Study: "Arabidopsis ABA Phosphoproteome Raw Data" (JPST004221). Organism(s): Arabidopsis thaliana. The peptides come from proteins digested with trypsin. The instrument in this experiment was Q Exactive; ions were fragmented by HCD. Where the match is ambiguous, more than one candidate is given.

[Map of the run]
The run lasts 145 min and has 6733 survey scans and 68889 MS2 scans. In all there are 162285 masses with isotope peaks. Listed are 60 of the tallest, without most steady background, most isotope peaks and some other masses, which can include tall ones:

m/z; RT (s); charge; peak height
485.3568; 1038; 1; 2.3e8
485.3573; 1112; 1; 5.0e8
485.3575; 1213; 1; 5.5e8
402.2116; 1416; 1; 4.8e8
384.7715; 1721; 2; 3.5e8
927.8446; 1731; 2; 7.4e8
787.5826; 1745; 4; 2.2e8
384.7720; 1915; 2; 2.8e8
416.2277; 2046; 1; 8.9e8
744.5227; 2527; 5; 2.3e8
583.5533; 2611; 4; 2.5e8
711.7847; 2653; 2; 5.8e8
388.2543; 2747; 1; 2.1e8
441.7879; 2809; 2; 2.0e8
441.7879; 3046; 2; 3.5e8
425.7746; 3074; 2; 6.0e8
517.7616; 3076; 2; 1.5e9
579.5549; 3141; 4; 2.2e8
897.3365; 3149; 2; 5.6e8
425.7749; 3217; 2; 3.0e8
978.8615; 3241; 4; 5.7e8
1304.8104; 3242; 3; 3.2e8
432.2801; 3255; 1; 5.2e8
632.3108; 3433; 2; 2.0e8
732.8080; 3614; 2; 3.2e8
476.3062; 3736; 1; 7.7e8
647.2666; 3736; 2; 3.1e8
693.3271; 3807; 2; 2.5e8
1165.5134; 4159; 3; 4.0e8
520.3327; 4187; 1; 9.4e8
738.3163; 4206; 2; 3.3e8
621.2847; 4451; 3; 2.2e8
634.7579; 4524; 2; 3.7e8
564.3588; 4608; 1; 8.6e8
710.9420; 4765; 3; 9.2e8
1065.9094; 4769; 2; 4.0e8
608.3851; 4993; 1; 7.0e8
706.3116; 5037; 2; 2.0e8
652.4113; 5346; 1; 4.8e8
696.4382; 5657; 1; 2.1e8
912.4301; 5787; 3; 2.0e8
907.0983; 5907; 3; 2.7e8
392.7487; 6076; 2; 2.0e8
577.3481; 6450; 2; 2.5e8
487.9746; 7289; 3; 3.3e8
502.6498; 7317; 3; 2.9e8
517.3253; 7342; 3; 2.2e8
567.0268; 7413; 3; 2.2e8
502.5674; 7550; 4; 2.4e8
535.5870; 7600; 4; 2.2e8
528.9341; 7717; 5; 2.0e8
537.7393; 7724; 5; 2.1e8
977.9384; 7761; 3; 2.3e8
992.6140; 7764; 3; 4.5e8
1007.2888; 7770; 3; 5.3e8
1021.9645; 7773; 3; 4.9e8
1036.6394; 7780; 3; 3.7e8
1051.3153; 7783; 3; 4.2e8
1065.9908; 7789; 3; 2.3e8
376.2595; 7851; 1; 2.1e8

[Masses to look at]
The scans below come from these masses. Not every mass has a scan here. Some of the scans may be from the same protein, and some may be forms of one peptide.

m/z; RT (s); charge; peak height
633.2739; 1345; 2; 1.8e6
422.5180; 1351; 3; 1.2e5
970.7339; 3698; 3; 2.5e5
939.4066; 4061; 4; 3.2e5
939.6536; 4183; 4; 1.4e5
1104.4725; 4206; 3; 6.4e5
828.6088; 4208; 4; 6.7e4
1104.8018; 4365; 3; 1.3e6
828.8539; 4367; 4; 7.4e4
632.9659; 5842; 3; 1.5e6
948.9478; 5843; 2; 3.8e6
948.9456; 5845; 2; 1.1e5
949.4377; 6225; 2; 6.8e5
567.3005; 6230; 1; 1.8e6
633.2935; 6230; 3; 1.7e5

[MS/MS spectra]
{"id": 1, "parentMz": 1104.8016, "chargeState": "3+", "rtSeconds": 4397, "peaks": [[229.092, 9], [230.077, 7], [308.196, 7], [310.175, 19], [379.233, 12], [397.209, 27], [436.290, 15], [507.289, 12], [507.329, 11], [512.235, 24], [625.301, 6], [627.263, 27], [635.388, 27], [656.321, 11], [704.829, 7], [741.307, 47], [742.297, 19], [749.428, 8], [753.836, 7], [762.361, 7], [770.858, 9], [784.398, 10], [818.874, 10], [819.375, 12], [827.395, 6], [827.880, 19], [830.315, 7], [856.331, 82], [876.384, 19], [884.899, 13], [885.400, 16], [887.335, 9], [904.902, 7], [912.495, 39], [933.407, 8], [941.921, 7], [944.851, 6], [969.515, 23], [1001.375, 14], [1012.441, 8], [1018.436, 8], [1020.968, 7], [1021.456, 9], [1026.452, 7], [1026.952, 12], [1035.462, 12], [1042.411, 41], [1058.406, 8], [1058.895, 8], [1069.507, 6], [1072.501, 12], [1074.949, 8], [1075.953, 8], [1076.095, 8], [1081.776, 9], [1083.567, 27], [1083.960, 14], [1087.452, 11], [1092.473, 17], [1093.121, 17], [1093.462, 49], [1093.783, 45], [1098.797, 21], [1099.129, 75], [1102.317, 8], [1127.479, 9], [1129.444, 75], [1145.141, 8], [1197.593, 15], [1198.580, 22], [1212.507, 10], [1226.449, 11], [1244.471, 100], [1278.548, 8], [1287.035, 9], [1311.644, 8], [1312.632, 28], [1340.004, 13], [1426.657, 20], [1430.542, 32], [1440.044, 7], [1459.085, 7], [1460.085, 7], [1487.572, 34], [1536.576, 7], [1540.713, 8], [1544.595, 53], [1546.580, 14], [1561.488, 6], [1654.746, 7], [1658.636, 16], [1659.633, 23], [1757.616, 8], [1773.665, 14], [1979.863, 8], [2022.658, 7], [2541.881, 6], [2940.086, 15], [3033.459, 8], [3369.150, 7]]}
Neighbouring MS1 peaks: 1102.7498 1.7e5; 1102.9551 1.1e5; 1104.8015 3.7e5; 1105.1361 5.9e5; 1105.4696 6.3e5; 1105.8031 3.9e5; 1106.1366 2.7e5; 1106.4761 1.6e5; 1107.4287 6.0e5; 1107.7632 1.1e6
Ion assignments:
mz,ion
310.175,y2 +YK
397.209,y3 +S
512.235,y4 +D
627.263,y5 +D
741.307,y6 +N
856.331,y7 +D
1042.411,y8 +W
1129.444,y9 +S
1244.471,y10 +D
1430.542,y11 +W
1487.572,y12 +G
1544.595,y13 +G
1658.636,y14 +N
1001.375,y17++ +N(+0.98)NN
1058.406,y18++ +N
436.290,b4
507.329,b5 +A
635.388,b6 +Q
749.428,b8 +GG
912.495,b9 +Y
969.515,b10 +G
1083.567,b11 +N
1197.593,b12 +N
1311.644,b13 +N
656.321,b13++
1426.657,b14 +N(+0.98)
1540.713,b15 +N
770.858,b15++
1654.746,b16 +N
827.880,b16++
884.899,b17++ +N
941.921,b19++ +GG
1092.473,b21++ +WD
1226.449,y10-H2O
704.829,b14-H2O++
818.874,b16-H2O++
819.375,b16-NH3++
876.384,b17-NH3++
904.902,b18-NH3++
933.407,b19-NH3++
1026.452,b20-NH3++
1083.960,b21-NH3++
1127.479,b22-NH3++
1098.797,prec-H2O+++
1099.129,prec-NH3+++
229.092,int NN
230.077,int NN(+0.98)
308.196,int PPL
379.233,int PPLA
507.289,int PPLAQ
885.400,b17++ isotope
1026.952,b20-NH3++ isotope
1659.633,y14 isotope
Candidates, best first:
* KPPLAQGGYGNNNN(+0.98)NNNGGWDSWDNDDSYK | 70%
* KPPLAQGGYGNNN(+0.98)NNNNGGWDSWDNDDSYK | 10%
* KPPLAQGGYGNN(+0.98)NNNNNGGWDSWDNDDSYK | 10%
* KPPLAQGGYGNNNNN(+0.98)NNGGWDSWDNDDSYK | 5%
Too few site-determining ions to place the modification firmly.
Source protein: Probable ADP-ribosylation factor GTPase-activating protein AGD6 (AGD6, Q9M354)

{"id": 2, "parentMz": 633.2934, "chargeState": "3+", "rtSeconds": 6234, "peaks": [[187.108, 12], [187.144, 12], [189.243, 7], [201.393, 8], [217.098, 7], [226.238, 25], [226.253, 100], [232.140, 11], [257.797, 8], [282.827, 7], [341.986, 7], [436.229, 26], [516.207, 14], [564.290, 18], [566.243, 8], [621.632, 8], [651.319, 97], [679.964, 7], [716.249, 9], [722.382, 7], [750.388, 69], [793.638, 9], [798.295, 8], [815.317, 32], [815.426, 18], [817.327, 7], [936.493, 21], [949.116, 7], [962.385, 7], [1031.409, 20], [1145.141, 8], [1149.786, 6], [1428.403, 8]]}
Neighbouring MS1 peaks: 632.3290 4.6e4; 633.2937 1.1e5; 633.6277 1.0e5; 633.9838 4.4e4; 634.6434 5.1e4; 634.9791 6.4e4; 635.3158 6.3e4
Ion assignments:
mz,ion
232.140,y2 +GR
436.229,y4 +GF
564.290,y5 +Q
651.319,y6 +S
750.388,y7 +V
936.493,y9 +SV
716.249,b6
815.317,b7 +V
962.385,b8 +F
798.295,b7-NH3
1031.409,b9-H2O
187.108,int SV
Candidates, best first:
* N(+0.98)NQQDDVFSVVSQGFGR | 50%
* NN(+0.98)QQDDVFSVVSQGFGR | 40%
Too few site-determining ions to place the modification firmly.
Source protein: Probable ADP-ribosylation factor GTPase-activating protein AGD6 (AGD6, Q9M354)

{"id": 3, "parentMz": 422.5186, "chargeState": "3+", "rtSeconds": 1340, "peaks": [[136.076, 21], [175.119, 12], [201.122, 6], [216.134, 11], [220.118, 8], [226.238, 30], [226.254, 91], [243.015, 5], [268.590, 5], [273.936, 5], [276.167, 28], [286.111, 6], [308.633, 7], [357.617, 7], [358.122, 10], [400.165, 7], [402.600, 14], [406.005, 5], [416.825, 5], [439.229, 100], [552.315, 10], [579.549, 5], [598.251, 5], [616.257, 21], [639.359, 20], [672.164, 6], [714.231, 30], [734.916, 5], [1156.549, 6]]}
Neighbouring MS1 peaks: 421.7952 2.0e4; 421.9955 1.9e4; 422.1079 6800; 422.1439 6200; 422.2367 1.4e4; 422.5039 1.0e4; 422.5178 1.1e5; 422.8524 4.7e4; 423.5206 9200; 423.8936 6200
Ion assignments:
mz,ion
175.119,y1 +R
276.167,y2 +T
439.229,y3 +Y
220.118,y3++
552.315,y4 +I
216.134,b2 +SK
714.231,b6
357.617,b6++
616.257,b6-H3PO4
308.633,b6-H3PO4++
136.076,immonium Y
Candidates, best first:
* SKS(+79.97)SEDIYTR | 45%
* SKSS(+79.97)EDIYTR | 45%
Too few site-determining ions to place the modification firmly.
Source protein: Probable ADP-ribosylation factor GTPase-activating protein AGD6 (AGD6, Q9M354)

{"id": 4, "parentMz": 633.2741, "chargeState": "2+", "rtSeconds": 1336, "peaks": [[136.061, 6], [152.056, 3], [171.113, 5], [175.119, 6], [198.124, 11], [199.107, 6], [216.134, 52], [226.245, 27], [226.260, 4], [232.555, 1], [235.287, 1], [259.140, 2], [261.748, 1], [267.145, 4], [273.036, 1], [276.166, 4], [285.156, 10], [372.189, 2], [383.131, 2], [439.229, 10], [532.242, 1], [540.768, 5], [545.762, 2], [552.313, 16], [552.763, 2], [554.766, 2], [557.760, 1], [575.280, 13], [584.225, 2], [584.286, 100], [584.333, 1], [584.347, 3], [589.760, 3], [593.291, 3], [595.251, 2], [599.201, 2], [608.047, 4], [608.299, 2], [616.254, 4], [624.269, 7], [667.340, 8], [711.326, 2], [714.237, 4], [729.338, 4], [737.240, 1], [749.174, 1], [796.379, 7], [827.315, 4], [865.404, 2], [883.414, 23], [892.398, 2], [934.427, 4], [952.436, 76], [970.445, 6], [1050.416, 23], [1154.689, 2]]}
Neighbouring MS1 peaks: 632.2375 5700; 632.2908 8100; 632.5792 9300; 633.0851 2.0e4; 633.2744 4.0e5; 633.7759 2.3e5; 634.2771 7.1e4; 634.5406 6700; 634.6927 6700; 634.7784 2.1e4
Ion assignments:
mz,ion
175.119,y1 +R
276.166,y2 +T
439.229,y3 +Y
552.313,y4 +I
667.340,y5 +D
796.379,y6 +E
883.414,y7 +S
1050.416,y8 +S(+79.97)
589.760,y9++ +K
216.134,b2 +SK
383.131,b3 +S(+79.97)
599.201,b5 +SE
714.237,b6 +D
827.315,b7 +I
259.140,y2-NH3
865.404,y7-H2O
952.436,y8-H3PO4
540.768,y9-H3PO4++
198.124,b2-H2O
199.107,b2-NH3
285.156,b3-H3PO4
372.189,b4-H3PO4
616.254,b6-H3PO4
729.338,b7-H3PO4
892.398,b8-H3PO4
584.286,prec-H3PO4++
624.269,prec-H2O++
Candidates, best first:
* SKS(+79.97)SEDIYTR | 99%
Source protein: Probable ADP-ribosylation factor GTPase-activating protein AGD6 (AGD6, Q9M354)

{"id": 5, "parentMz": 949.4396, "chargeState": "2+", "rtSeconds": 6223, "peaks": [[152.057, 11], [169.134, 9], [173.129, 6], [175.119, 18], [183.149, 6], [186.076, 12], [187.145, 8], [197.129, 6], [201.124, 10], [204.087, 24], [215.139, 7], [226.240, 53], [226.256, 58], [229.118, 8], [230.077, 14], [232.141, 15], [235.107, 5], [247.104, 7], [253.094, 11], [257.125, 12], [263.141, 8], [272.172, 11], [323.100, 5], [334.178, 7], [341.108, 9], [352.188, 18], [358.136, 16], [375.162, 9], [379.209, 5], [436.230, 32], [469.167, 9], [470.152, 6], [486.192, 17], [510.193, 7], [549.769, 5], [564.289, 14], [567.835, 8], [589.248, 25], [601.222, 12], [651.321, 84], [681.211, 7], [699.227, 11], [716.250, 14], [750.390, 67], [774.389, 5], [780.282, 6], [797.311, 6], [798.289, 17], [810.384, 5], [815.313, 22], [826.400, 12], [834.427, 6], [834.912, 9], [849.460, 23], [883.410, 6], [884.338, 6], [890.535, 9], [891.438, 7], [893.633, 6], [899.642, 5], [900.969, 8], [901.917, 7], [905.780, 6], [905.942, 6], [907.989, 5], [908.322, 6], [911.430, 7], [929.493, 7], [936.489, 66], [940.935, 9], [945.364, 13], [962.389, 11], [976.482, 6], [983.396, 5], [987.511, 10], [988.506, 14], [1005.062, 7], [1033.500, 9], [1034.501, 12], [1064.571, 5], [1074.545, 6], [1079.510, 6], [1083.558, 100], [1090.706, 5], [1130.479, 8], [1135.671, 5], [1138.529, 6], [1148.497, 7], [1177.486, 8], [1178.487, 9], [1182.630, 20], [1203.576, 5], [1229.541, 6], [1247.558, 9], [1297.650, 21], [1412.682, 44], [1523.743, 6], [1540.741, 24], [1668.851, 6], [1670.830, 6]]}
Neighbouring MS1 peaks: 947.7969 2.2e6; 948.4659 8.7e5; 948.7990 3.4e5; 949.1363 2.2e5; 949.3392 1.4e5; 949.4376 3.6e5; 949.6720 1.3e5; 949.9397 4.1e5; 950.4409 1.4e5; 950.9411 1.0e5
Ion assignments:
mz,ion
175.119,y1 +R
232.141,y2 +G
379.209,y3 +F
436.230,y4 +G
564.289,y5 +Q
651.321,y6 +S
750.390,y7 +V
849.460,y8 +V
936.489,y9 +S
1083.558,y10 +F
1182.630,y11 +V
1297.650,y12 +D
1412.682,y13 +D
1540.741,y14 +Q
834.912,y15++ +Q
230.077,b2 +NN(+0.98)
358.136,b3 +Q
486.192,b4 +Q
601.222,b5 +D
716.250,b6 +D
815.313,b7 +V
962.389,b8 +F
1148.497,b10 +SV
1247.558,b11 +V
826.400,y15-NH3++
883.410,y16-H2O++
341.108,b3-NH3
469.167,b4-NH3
699.227,b6-NH3
797.311,b7-H2O
798.289,b7-NH3
945.364,b8-NH3
1130.479,b10-H2O
1229.541,b11-H2O
940.935,prec-NH3++
235.107,int FS
257.125,int QQ
334.178,int VFS
Candidates, best first:
* NN(+0.98)QQDDVFSVVSQGFGR | 50%
* N(+0.98)NQQDDVFSVVSQGFGR | 45%
Too few site-determining ions to place the modification firmly.
Source protein: Probable ADP-ribosylation factor GTPase-activating protein AGD6 (AGD6, Q9M354)

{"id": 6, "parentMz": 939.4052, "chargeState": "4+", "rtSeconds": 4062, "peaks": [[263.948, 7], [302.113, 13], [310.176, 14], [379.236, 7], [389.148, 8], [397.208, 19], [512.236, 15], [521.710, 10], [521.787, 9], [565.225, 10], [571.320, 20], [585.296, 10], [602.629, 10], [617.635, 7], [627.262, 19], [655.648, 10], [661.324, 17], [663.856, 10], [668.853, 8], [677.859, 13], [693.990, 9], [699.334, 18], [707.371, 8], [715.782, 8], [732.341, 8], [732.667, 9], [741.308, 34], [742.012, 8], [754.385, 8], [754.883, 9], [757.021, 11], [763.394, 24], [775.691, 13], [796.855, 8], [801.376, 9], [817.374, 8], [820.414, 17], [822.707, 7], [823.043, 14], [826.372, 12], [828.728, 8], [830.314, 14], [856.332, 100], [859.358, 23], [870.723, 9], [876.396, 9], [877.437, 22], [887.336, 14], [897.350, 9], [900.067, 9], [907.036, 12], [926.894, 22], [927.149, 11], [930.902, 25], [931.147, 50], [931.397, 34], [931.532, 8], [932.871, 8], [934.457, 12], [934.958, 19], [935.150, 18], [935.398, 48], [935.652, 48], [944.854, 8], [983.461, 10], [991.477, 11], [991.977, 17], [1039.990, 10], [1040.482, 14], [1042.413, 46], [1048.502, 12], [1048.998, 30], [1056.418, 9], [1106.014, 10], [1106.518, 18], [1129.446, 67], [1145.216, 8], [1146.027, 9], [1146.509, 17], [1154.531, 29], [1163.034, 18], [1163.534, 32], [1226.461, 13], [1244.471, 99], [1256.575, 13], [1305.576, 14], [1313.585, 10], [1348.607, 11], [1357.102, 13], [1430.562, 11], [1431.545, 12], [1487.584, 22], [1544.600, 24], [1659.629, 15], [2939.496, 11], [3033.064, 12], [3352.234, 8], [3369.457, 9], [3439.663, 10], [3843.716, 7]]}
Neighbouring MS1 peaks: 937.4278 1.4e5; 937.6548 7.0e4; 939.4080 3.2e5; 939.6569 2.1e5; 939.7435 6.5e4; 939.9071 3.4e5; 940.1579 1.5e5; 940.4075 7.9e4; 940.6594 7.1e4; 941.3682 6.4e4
Ion assignments:
mz,ion
310.176,y2 +YK
397.208,y3 +S
512.236,y4 +D
627.262,y5 +D
741.308,y6 +N
856.332,y7 +D
1042.413,y8 +W
521.710,y8++
1129.446,y9 +S
565.225,y9++
1244.471,y10 +D
1430.562,y11 +W
715.782,y11++
1487.584,y12 +G
1544.600,y13 +G
1659.629,y14 +N(+0.98)
830.314,y14++
887.336,y15++ +N
571.320,b5
677.859,b13++
763.394,b15++ +GN
820.414,b16++ +N
877.437,b17++ +N
585.296,b17+++
934.457,b18++ +N
991.477,b19++ +N
661.324,b19+++
1048.502,b20++ +N
699.334,b20+++
1106.014,b21++ +N(+0.98)
1163.034,b23++ +GG
775.691,b23+++
1313.585,b25++ +WD
1357.102,b26++ +S
1226.461,y10-H2O
931.532,b9-H2O
668.853,b13-H2O++
754.385,b15-H2O++
754.883,b15-NH3++
1039.990,b20-NH3++
1154.531,b23-NH3++
1348.607,b26-NH3++
935.150,prec-NH3++++
302.113,int WD
379.236,int PPLA
389.148,int WDS
934.958,b18++ isotope
935.398,prec-NH3++++ isotope
935.652,prec-NH3++++ 2nd isotope
991.977,b19++ isotope
1106.518,b21++ isotope
1163.534,b23++ isotope
Candidates, best first:
* EANKKPPLAQGGYGNNNNNNN(+0.98)GGWDSWDNDDSYK | 98%
Source protein: Probable ADP-ribosylation factor GTPase-activating protein AGD6 (AGD6, Q9M354)

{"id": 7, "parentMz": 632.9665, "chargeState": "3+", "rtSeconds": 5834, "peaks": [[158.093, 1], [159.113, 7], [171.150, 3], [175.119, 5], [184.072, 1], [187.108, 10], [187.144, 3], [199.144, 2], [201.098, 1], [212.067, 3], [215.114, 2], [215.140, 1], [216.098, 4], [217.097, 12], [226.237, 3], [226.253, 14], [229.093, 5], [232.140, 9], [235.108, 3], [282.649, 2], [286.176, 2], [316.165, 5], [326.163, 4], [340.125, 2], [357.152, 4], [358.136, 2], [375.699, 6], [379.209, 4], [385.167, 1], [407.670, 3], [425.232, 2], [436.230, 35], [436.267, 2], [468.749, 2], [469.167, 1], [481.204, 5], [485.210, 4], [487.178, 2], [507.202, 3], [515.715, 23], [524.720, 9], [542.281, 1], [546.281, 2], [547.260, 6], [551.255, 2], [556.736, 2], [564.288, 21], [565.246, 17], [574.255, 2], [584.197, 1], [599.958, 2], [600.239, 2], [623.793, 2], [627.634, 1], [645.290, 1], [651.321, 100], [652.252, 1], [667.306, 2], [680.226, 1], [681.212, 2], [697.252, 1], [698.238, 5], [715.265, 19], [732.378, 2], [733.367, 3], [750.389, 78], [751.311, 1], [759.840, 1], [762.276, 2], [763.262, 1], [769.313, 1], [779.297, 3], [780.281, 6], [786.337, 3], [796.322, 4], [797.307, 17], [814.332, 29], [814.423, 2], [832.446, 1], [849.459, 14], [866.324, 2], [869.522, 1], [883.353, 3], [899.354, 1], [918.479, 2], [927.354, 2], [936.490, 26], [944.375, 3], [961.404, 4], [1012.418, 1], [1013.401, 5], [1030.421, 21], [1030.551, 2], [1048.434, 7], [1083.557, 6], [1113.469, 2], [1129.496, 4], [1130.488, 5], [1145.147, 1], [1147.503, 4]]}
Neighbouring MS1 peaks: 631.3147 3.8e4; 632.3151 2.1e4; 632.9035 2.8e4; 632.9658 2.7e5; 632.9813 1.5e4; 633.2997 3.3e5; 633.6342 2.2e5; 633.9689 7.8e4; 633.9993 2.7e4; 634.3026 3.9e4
Ion assignments:
mz,ion
175.119,y1 +R
232.140,y2 +G
379.209,y3 +F
436.230,y4 +G
564.288,y5 +Q
282.649,y5++
651.321,y6 +S
326.163,y6++
750.389,y7 +V
375.699,y7++
849.459,y8 +V
425.232,y8++
936.490,y9 +S
468.749,y9++
1083.557,y10 +F
542.281,y10++
229.093,b2 +NN
357.152,b3 +Q
485.210,b4 +Q
600.239,b5 +D
715.265,b6 +D
814.332,b7 +V
961.404,b8 +F
1048.434,b9 +S
1147.503,b10 +V
158.093,y1-NH3
215.114,y2-NH3
547.260,y5-NH3
732.378,y7-H2O
733.367,y7-NH3
918.479,y9-H2O
212.067,b2-NH3
340.125,b3-NH3
697.252,b6-H2O
698.238,b6-NH3
796.322,b7-H2O
797.307,b7-NH3
944.375,b8-NH3
1030.421,b9-H2O
1129.496,b10-H2O
201.098,a2
786.337,a7
159.113,int SV-CO
171.150,int VV-CO
187.108,int SV
199.144,int VV
216.098,int SQ
217.097,int FS-H2O
235.108,int FS
286.176,int SVV
487.178,int QQDD
Candidates, best first:
* NNQQDDVFSVVSQGFGR | 99%
Source protein: Probable ADP-ribosylation factor GTPase-activating protein AGD6 (AGD6, Q9M354)

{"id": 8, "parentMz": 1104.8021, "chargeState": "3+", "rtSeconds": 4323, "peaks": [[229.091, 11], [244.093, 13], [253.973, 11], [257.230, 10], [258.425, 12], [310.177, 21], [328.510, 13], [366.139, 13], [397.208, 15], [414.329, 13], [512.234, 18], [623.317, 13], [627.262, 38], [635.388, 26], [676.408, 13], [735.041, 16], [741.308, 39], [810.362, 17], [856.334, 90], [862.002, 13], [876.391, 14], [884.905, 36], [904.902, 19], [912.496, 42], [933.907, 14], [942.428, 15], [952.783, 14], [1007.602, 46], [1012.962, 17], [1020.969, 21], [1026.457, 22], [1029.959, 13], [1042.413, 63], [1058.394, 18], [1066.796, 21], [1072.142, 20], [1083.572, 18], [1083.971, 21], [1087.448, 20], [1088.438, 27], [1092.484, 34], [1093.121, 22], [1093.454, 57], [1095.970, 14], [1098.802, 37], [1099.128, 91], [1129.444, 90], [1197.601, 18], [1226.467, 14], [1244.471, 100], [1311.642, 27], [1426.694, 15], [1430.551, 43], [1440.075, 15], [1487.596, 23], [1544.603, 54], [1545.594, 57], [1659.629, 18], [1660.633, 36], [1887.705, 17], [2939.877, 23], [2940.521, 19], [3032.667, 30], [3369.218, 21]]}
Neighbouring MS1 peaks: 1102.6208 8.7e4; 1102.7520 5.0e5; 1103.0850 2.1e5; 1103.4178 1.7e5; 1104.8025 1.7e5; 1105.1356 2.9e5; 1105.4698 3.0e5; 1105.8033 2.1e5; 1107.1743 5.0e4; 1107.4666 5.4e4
Compared with scan 6, the neutral mass is about 442.21 Da lighter. Recurring here: that scan's y6, y7, y8, y9, y10, y11, y13 and y14. Moved by the same mass, divided by the ion's charge: scan 6's b21++ to 884.905 (b17++ here), b25++ to 1092.484 (b21++ here).
Ion assignments:
mz,ion
310.177,y2 +YK
397.208,y3 +S
512.234,y4 +D
627.262,y5 +D
741.308,y6 +N
856.334,y7 +D
1042.413,y8 +W
1129.444,y9 +S
1244.471,y10 +D
1430.551,y11 +W
1544.603,y13 +GG
1659.629,y14 +N(+0.98)
1887.705,y16 +NN
1058.394,y18++ +NN
635.388,b6
912.496,b9 +GGY
1197.601,b12 +GNN
1311.642,b13 +N
884.905,b17++
1092.484,b21++
1226.467,y10-H2O
876.391,b17-NH3++
904.902,b18-NH3++
1026.457,b20-NH3++
1083.971,b21-NH3++
1098.802,prec-H2O+++
1099.128,prec-NH3+++
1545.594,y13 isotope
1660.633,y14 isotope
Candidates, best first:
* KPPLAQGGYGNNNNNNN(+0.98)GGWDSWDNDDSYK | 90%
Source protein: Probable ADP-ribosylation factor GTPase-activating protein AGD6 (AGD6, Q9M354)

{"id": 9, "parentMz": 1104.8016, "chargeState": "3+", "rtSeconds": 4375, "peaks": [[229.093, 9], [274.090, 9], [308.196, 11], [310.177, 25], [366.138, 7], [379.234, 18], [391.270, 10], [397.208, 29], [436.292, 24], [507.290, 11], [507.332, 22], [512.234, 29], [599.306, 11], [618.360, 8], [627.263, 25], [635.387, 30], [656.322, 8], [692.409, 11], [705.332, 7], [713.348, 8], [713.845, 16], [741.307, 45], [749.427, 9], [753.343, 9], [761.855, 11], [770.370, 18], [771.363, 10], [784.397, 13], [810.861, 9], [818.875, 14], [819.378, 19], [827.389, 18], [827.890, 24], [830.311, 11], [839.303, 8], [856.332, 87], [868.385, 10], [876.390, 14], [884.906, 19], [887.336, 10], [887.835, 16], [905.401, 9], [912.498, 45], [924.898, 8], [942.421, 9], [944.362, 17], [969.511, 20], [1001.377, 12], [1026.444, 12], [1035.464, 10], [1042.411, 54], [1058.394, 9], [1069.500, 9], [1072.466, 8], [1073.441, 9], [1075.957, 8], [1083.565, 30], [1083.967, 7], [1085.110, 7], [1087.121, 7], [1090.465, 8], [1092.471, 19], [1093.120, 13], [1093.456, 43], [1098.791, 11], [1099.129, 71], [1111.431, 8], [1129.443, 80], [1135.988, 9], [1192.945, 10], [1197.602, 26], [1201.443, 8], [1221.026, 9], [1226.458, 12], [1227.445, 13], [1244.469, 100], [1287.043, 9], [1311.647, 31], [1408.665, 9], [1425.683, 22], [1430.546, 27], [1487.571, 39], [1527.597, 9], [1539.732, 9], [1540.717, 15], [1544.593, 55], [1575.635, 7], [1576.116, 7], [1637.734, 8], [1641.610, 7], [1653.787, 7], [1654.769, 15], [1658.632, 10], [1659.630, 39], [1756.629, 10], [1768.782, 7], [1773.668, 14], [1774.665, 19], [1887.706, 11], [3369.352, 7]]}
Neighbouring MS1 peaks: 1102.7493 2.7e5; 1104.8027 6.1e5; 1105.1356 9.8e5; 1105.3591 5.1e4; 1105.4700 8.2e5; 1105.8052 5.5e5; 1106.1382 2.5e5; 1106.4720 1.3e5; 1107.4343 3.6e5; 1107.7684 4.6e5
Same precursor as scan 8. The peaks in common include that scan's y8, y9, y10, y11, y13, y14, y16 and y18++.
Ion assignments:
mz,ion
310.177,y2 +YK
397.208,y3 +S
512.234,y4 +D
627.263,y5 +D
741.307,y6 +N
856.332,y7 +D
1042.411,y8 +W
1129.443,y9 +S
1244.469,y10 +D
1430.546,y11 +W
1487.571,y12 +G
1544.593,y13 +G
1659.630,y14 +N(+0.98)
830.311,y14++
1773.668,y15 +N
887.336,y15++
1887.706,y16 +N
944.362,y16++
1001.377,y17++ +N
1058.394,y18++ +N
436.292,b4
507.332,b5 +A
635.387,b6 +Q
692.409,b7 +G
749.427,b8 +G
912.498,b9 +Y
969.511,b10 +G
1083.565,b11 +N
1197.602,b12 +N
599.306,b12++
1311.647,b13 +N
656.322,b13++
1425.683,b14 +N
713.348,b14++
1539.732,b15 +N
770.370,b15++
1653.787,b16 +N
827.389,b16++
1768.782,b17 +N(+0.98)
884.906,b17++
1092.471,b21++
1135.988,b22++ +S
839.303,y7-NH3
1111.431,y9-H2O
1226.458,y10-H2O
1227.445,y10-NH3
1641.610,y14-H2O
1756.629,y15-NH3
618.360,b6-NH3
1408.665,b14-NH3
761.855,b15-NH3++
818.875,b16-NH3++
876.390,b17-NH3++
1026.444,b20-NH3++
1083.967,b21-NH3++
1098.791,prec-H2O+++
1099.129,prec-NH3+++
229.093,int NN
308.196,int PPL
379.234,int PPLA
507.290,int PPLAQ
819.378,b16-NH3++ isotope
827.890,b16++ isotope
887.835,y15++ isotope
1774.665,y15 isotope
Candidates, best first:
* KPPLAQGGYGNNNNNNN(+0.98)GGWDSWDNDDSYK | 85%
* KPPLAQGGYGNNNNNN(+0.98)NGGWDSWDNDDSYK | 10%
Too few site-determining ions to place the modification firmly.
Source protein: Probable ADP-ribosylation factor GTPase-activating protein AGD6 (AGD6, Q9M354)

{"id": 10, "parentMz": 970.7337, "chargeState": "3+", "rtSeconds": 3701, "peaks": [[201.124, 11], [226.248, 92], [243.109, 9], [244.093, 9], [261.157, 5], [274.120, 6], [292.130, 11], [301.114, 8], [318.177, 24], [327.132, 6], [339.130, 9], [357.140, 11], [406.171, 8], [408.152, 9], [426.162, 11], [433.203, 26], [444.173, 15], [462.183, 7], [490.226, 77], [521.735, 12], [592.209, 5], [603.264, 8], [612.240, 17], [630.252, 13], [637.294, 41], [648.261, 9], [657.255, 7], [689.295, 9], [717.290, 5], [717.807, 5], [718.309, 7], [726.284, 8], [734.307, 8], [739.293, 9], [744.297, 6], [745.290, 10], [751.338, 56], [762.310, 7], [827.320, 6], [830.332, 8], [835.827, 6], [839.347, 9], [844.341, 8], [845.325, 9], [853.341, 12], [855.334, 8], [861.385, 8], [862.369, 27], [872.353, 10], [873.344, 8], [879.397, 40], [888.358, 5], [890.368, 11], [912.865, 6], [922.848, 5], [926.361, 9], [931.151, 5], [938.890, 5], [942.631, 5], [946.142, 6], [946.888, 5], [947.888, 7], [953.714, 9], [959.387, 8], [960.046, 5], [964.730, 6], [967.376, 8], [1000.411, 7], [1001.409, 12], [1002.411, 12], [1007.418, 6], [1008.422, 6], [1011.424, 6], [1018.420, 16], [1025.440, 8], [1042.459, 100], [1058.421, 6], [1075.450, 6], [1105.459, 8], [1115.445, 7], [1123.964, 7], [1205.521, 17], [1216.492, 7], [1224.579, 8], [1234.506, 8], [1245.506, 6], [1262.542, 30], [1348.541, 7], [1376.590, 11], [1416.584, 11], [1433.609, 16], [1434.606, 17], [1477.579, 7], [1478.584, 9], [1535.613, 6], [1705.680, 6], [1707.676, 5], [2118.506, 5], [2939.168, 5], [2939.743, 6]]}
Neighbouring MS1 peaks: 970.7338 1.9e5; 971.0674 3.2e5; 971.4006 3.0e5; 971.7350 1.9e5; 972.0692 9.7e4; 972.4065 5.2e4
Ion assignments:
mz,ion
261.157,y2 +NK
318.177,y3 +G
433.203,y4 +N(+0.98)
490.226,y5 +G
637.294,y6 +F
751.338,y7 +N
879.397,y8 +Q
1042.459,y9 +Y
521.735,y9++
1205.521,y10 +Y
603.264,y10++
1262.542,y11 +G
1376.590,y12 +N
1433.609,y13 +G
946.888,y17++
462.183,b5
648.261,b6 +W
762.310,b7 +N
890.368,b8 +Q
1018.420,b9 +Q
1105.459,b10 +S
1234.506,b11 +E
1348.541,b12 +N
1477.579,b13 +E
1705.680,b16 +GNG
734.307,y7-NH3
862.369,y8-NH3
1025.440,y9-NH3
1245.506,y11-NH3
1416.584,y13-NH3
830.332,y15-NH3++
1002.411,y18-NH3++
357.140,b4-H2O
444.173,b5-H2O
630.252,b6-H2O
744.297,b7-H2O
745.290,b7-NH3
872.353,b8-H2O
873.344,b8-NH3
1000.411,b9-H2O
1001.409,b9-NH3
1216.492,b11-H2O
964.730,prec-H2O+++
243.109,int NQ
244.093,int EN
274.120,int SW
292.130,int YQ
301.114,int NEG
327.132,int YY
406.171,int YQN
1434.606,y13 isotope
1478.584,b13 isotope
Candidates, best first:
* EGSTSWNQQSENEGNGYYQNFGN(+0.98)GNK | 99%
Source protein: Probable ADP-ribosylation factor GTPase-activating protein AGD6 (AGD6, Q9M354)

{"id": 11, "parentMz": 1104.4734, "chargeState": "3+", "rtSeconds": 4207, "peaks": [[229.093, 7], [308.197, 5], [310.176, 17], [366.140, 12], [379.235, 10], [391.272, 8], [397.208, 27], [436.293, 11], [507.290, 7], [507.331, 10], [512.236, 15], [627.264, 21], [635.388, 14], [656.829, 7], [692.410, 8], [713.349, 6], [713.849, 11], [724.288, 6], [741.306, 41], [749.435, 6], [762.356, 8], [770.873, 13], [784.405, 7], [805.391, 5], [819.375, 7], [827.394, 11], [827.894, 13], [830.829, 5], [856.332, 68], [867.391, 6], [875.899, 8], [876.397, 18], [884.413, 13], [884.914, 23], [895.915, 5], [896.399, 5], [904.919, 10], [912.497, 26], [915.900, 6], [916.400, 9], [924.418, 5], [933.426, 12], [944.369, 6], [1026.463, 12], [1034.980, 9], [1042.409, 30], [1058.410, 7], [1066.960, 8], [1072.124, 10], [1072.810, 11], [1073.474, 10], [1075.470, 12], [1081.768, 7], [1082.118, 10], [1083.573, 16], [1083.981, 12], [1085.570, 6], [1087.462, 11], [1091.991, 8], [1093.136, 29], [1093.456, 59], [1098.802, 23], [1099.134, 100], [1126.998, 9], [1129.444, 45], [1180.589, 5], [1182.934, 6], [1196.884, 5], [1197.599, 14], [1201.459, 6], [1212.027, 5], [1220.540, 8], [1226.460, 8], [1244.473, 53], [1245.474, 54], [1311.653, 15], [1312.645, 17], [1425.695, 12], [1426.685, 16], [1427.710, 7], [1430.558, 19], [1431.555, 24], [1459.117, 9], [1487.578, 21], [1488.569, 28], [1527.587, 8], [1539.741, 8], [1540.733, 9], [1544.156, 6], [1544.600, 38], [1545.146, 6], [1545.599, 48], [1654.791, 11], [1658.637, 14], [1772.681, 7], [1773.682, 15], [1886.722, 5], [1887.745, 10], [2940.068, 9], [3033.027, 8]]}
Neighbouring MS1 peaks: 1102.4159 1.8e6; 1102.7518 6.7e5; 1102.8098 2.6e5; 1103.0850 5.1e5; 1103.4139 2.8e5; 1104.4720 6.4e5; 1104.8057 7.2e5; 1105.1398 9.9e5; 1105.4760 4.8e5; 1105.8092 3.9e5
Relative to scan 9, this peptide measures about 0.98 Da lighter. Recurring here: scan 9's y6, y7, y8, y9, y10, y11, y12 and y13. Moved by the same mass, divided by the ion's charge: that scan's b17++ to 884.413, b21++ to 1091.991, y14 to 1658.637, y15 to 1772.681, y16 to 1886.722.
Ion assignments:
mz,ion
310.176,y2 +YK
397.208,y3 +S
512.236,y4 +D
627.264,y5 +D
741.306,y6 +N
856.332,y7 +D
1042.409,y8 +W
1129.444,y9 +S
1244.473,y10 +D
1430.558,y11 +W
1487.578,y12 +G
1544.600,y13 +G
1658.637,y14 +N
1772.681,y15 +N
1886.722,y16 +N
436.293,b4
507.331,b5 +A
635.388,b6 +Q
692.410,b7 +G
749.435,b8 +G
912.497,b9 +Y
1083.573,b11 +GN
1197.599,b12 +N
1311.653,b13 +N
1425.695,b14 +N
713.349,b14++
1539.741,b15 +N
827.394,b16++ +N
884.413,b17++ +N
1091.991,b21++
724.288,y6-NH3
1226.460,y10-H2O
1180.589,b12-NH3
875.899,b17-NH3++
1126.998,b22-NH3++
1098.802,prec-NH3+++
229.093,int NN
308.197,int PPL
379.235,int PPLA
507.290,int PPLAQ
713.849,b14++ isotope
827.894,b16++ isotope
884.914,b17++ isotope
1245.474,y10 isotope
1312.645,b13 isotope
1431.555,y11 isotope
1488.569,y12 isotope
1540.733,b15 isotope
1545.599,y13 isotope
Candidates, best first:
* KPPLAQGGYGNNNNNNNGGWDSWDNDDSYK | 99%
Source protein: Probable ADP-ribosylation factor GTPase-activating protein AGD6 (AGD6, Q9M354)

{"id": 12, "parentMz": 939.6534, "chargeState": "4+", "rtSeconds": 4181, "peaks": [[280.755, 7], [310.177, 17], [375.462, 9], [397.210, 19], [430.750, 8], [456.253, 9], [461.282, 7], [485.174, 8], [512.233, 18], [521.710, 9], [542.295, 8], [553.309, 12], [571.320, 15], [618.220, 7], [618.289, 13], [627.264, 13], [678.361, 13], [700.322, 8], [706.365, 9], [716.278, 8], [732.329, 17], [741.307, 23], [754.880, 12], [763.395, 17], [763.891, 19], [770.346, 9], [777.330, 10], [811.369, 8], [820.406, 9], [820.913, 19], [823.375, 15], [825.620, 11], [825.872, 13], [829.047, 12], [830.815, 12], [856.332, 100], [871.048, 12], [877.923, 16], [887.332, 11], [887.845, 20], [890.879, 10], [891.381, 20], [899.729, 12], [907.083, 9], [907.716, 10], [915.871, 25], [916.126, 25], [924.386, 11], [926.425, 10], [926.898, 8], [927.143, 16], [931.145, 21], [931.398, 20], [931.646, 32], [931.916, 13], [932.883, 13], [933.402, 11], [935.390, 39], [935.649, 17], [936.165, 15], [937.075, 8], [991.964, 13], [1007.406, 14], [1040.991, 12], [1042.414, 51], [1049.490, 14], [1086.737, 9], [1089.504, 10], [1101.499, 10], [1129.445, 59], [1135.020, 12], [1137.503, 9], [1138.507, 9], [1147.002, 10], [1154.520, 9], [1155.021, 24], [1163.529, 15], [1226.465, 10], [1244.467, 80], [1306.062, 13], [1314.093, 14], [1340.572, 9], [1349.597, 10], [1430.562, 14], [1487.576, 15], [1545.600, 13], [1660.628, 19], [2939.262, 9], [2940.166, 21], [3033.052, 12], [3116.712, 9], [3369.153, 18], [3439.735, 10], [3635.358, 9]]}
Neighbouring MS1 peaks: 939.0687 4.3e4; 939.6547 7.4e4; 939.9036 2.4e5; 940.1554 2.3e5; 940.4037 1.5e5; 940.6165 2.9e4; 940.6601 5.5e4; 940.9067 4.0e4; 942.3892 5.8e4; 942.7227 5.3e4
Ion assignments:
mz,ion
310.177,y2 +YK
397.210,y3 +S
512.233,y4 +D
627.264,y5 +D
741.307,y6 +N
856.332,y7 +D
1042.414,y8 +W
521.710,y8++
1129.445,y9 +S
1244.467,y10 +D
1430.562,y11 +W
1487.576,y12 +G
571.320,b5
706.365,b14++
763.395,b15++ +N
820.406,b16++ +N
877.923,b17++ +N(+0.98)
991.964,b19++ +NN
1226.465,y10-H2O
553.309,b5-H2O
430.750,b8-H2O++
754.880,b15-NH3++
926.425,b18-NH3++
1154.520,b23-NH3++
763.891,b15++ isotope
820.913,b16++ isotope
1155.021,b23-NH3++ isotope
Candidates, best first:
* EANKKPPLAQGGYGNNN(+0.98)NNNNGGWDSWDNDDSYK selected as M+1 | 30%
* EANKKPPLAQGGYGNN(+0.98)NNNNNGGWDSWDNDDSYK selected as M+1 | 20%
* EANKKPPLAQGGYGN(+0.98)NNNNNNGGWDSWDNDDSYK selected as M+1 | 15%
* EANKKPPLAQGGYGNNNNNNN(+0.98)GGWDSWDNDDSYK selected as M+1 | 15%
* another sequence or form | 20%
Source protein: Probable ADP-ribosylation factor GTPase-activating protein AGD6 (AGD6, Q9M354), if the peptide is right

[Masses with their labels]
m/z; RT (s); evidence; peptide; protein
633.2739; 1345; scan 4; SKS(+79.97)SEDIYTR; AGD6
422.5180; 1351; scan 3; SKS(+79.97)SEDIYTR (site uncertain); AGD6
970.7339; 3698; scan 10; EGSTSWNQQSENEGNGYYQNFGN(+0.98)GNK; AGD6
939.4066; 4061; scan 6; EANKKPPLAQGGYGNNNNNNN(+0.98)GGWDSWDNDDSYK; AGD6
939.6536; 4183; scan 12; EANKKPPLAQGGYGNNN(+0.98)NNNNGGWDSWDNDDSYK selected as M+1 (only a guess); AGD6, if the peptide is right
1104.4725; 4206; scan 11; KPPLAQGGYGNNNNNNNGGWDSWDNDDSYK; AGD6
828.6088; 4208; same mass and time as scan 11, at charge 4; KPPLAQGGYGNNNNNNNGGWDSWDNDDSYK; AGD6
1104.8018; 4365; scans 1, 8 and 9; KPPLAQGGYGNNNNNNN(+0.98)GGWDSWDNDDSYK; AGD6
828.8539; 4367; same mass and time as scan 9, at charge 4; KPPLAQGGYGNNNNNNN(+0.98)GGWDSWDNDDSYK (site uncertain); AGD6
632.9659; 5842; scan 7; NNQQDDVFSVVSQGFGR; AGD6
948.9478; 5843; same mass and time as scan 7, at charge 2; NNQQDDVFSVVSQGFGR; AGD6
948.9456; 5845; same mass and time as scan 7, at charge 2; NNQQDDVFSVVSQGFGR; AGD6
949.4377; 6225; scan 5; NN(+0.98)QQDDVFSVVSQGFGR (site uncertain); AGD6
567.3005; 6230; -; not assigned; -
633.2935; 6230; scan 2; N(+0.98)NQQDDVFSVVSQGFGR (site uncertain); AGD6

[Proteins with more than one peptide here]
- Scans 1, 2, 3, 4, 5, 6, 7, 8, 9, 10 and 11: 5 peptides of Probable ADP-ribosylation factor GTPase-activating protein AGD6 (AGD6, Q9M354). These scans cover residues 128-161, 186-195, 244-260 and 335-360 of its 459 residues. Scan 12 may belong here too.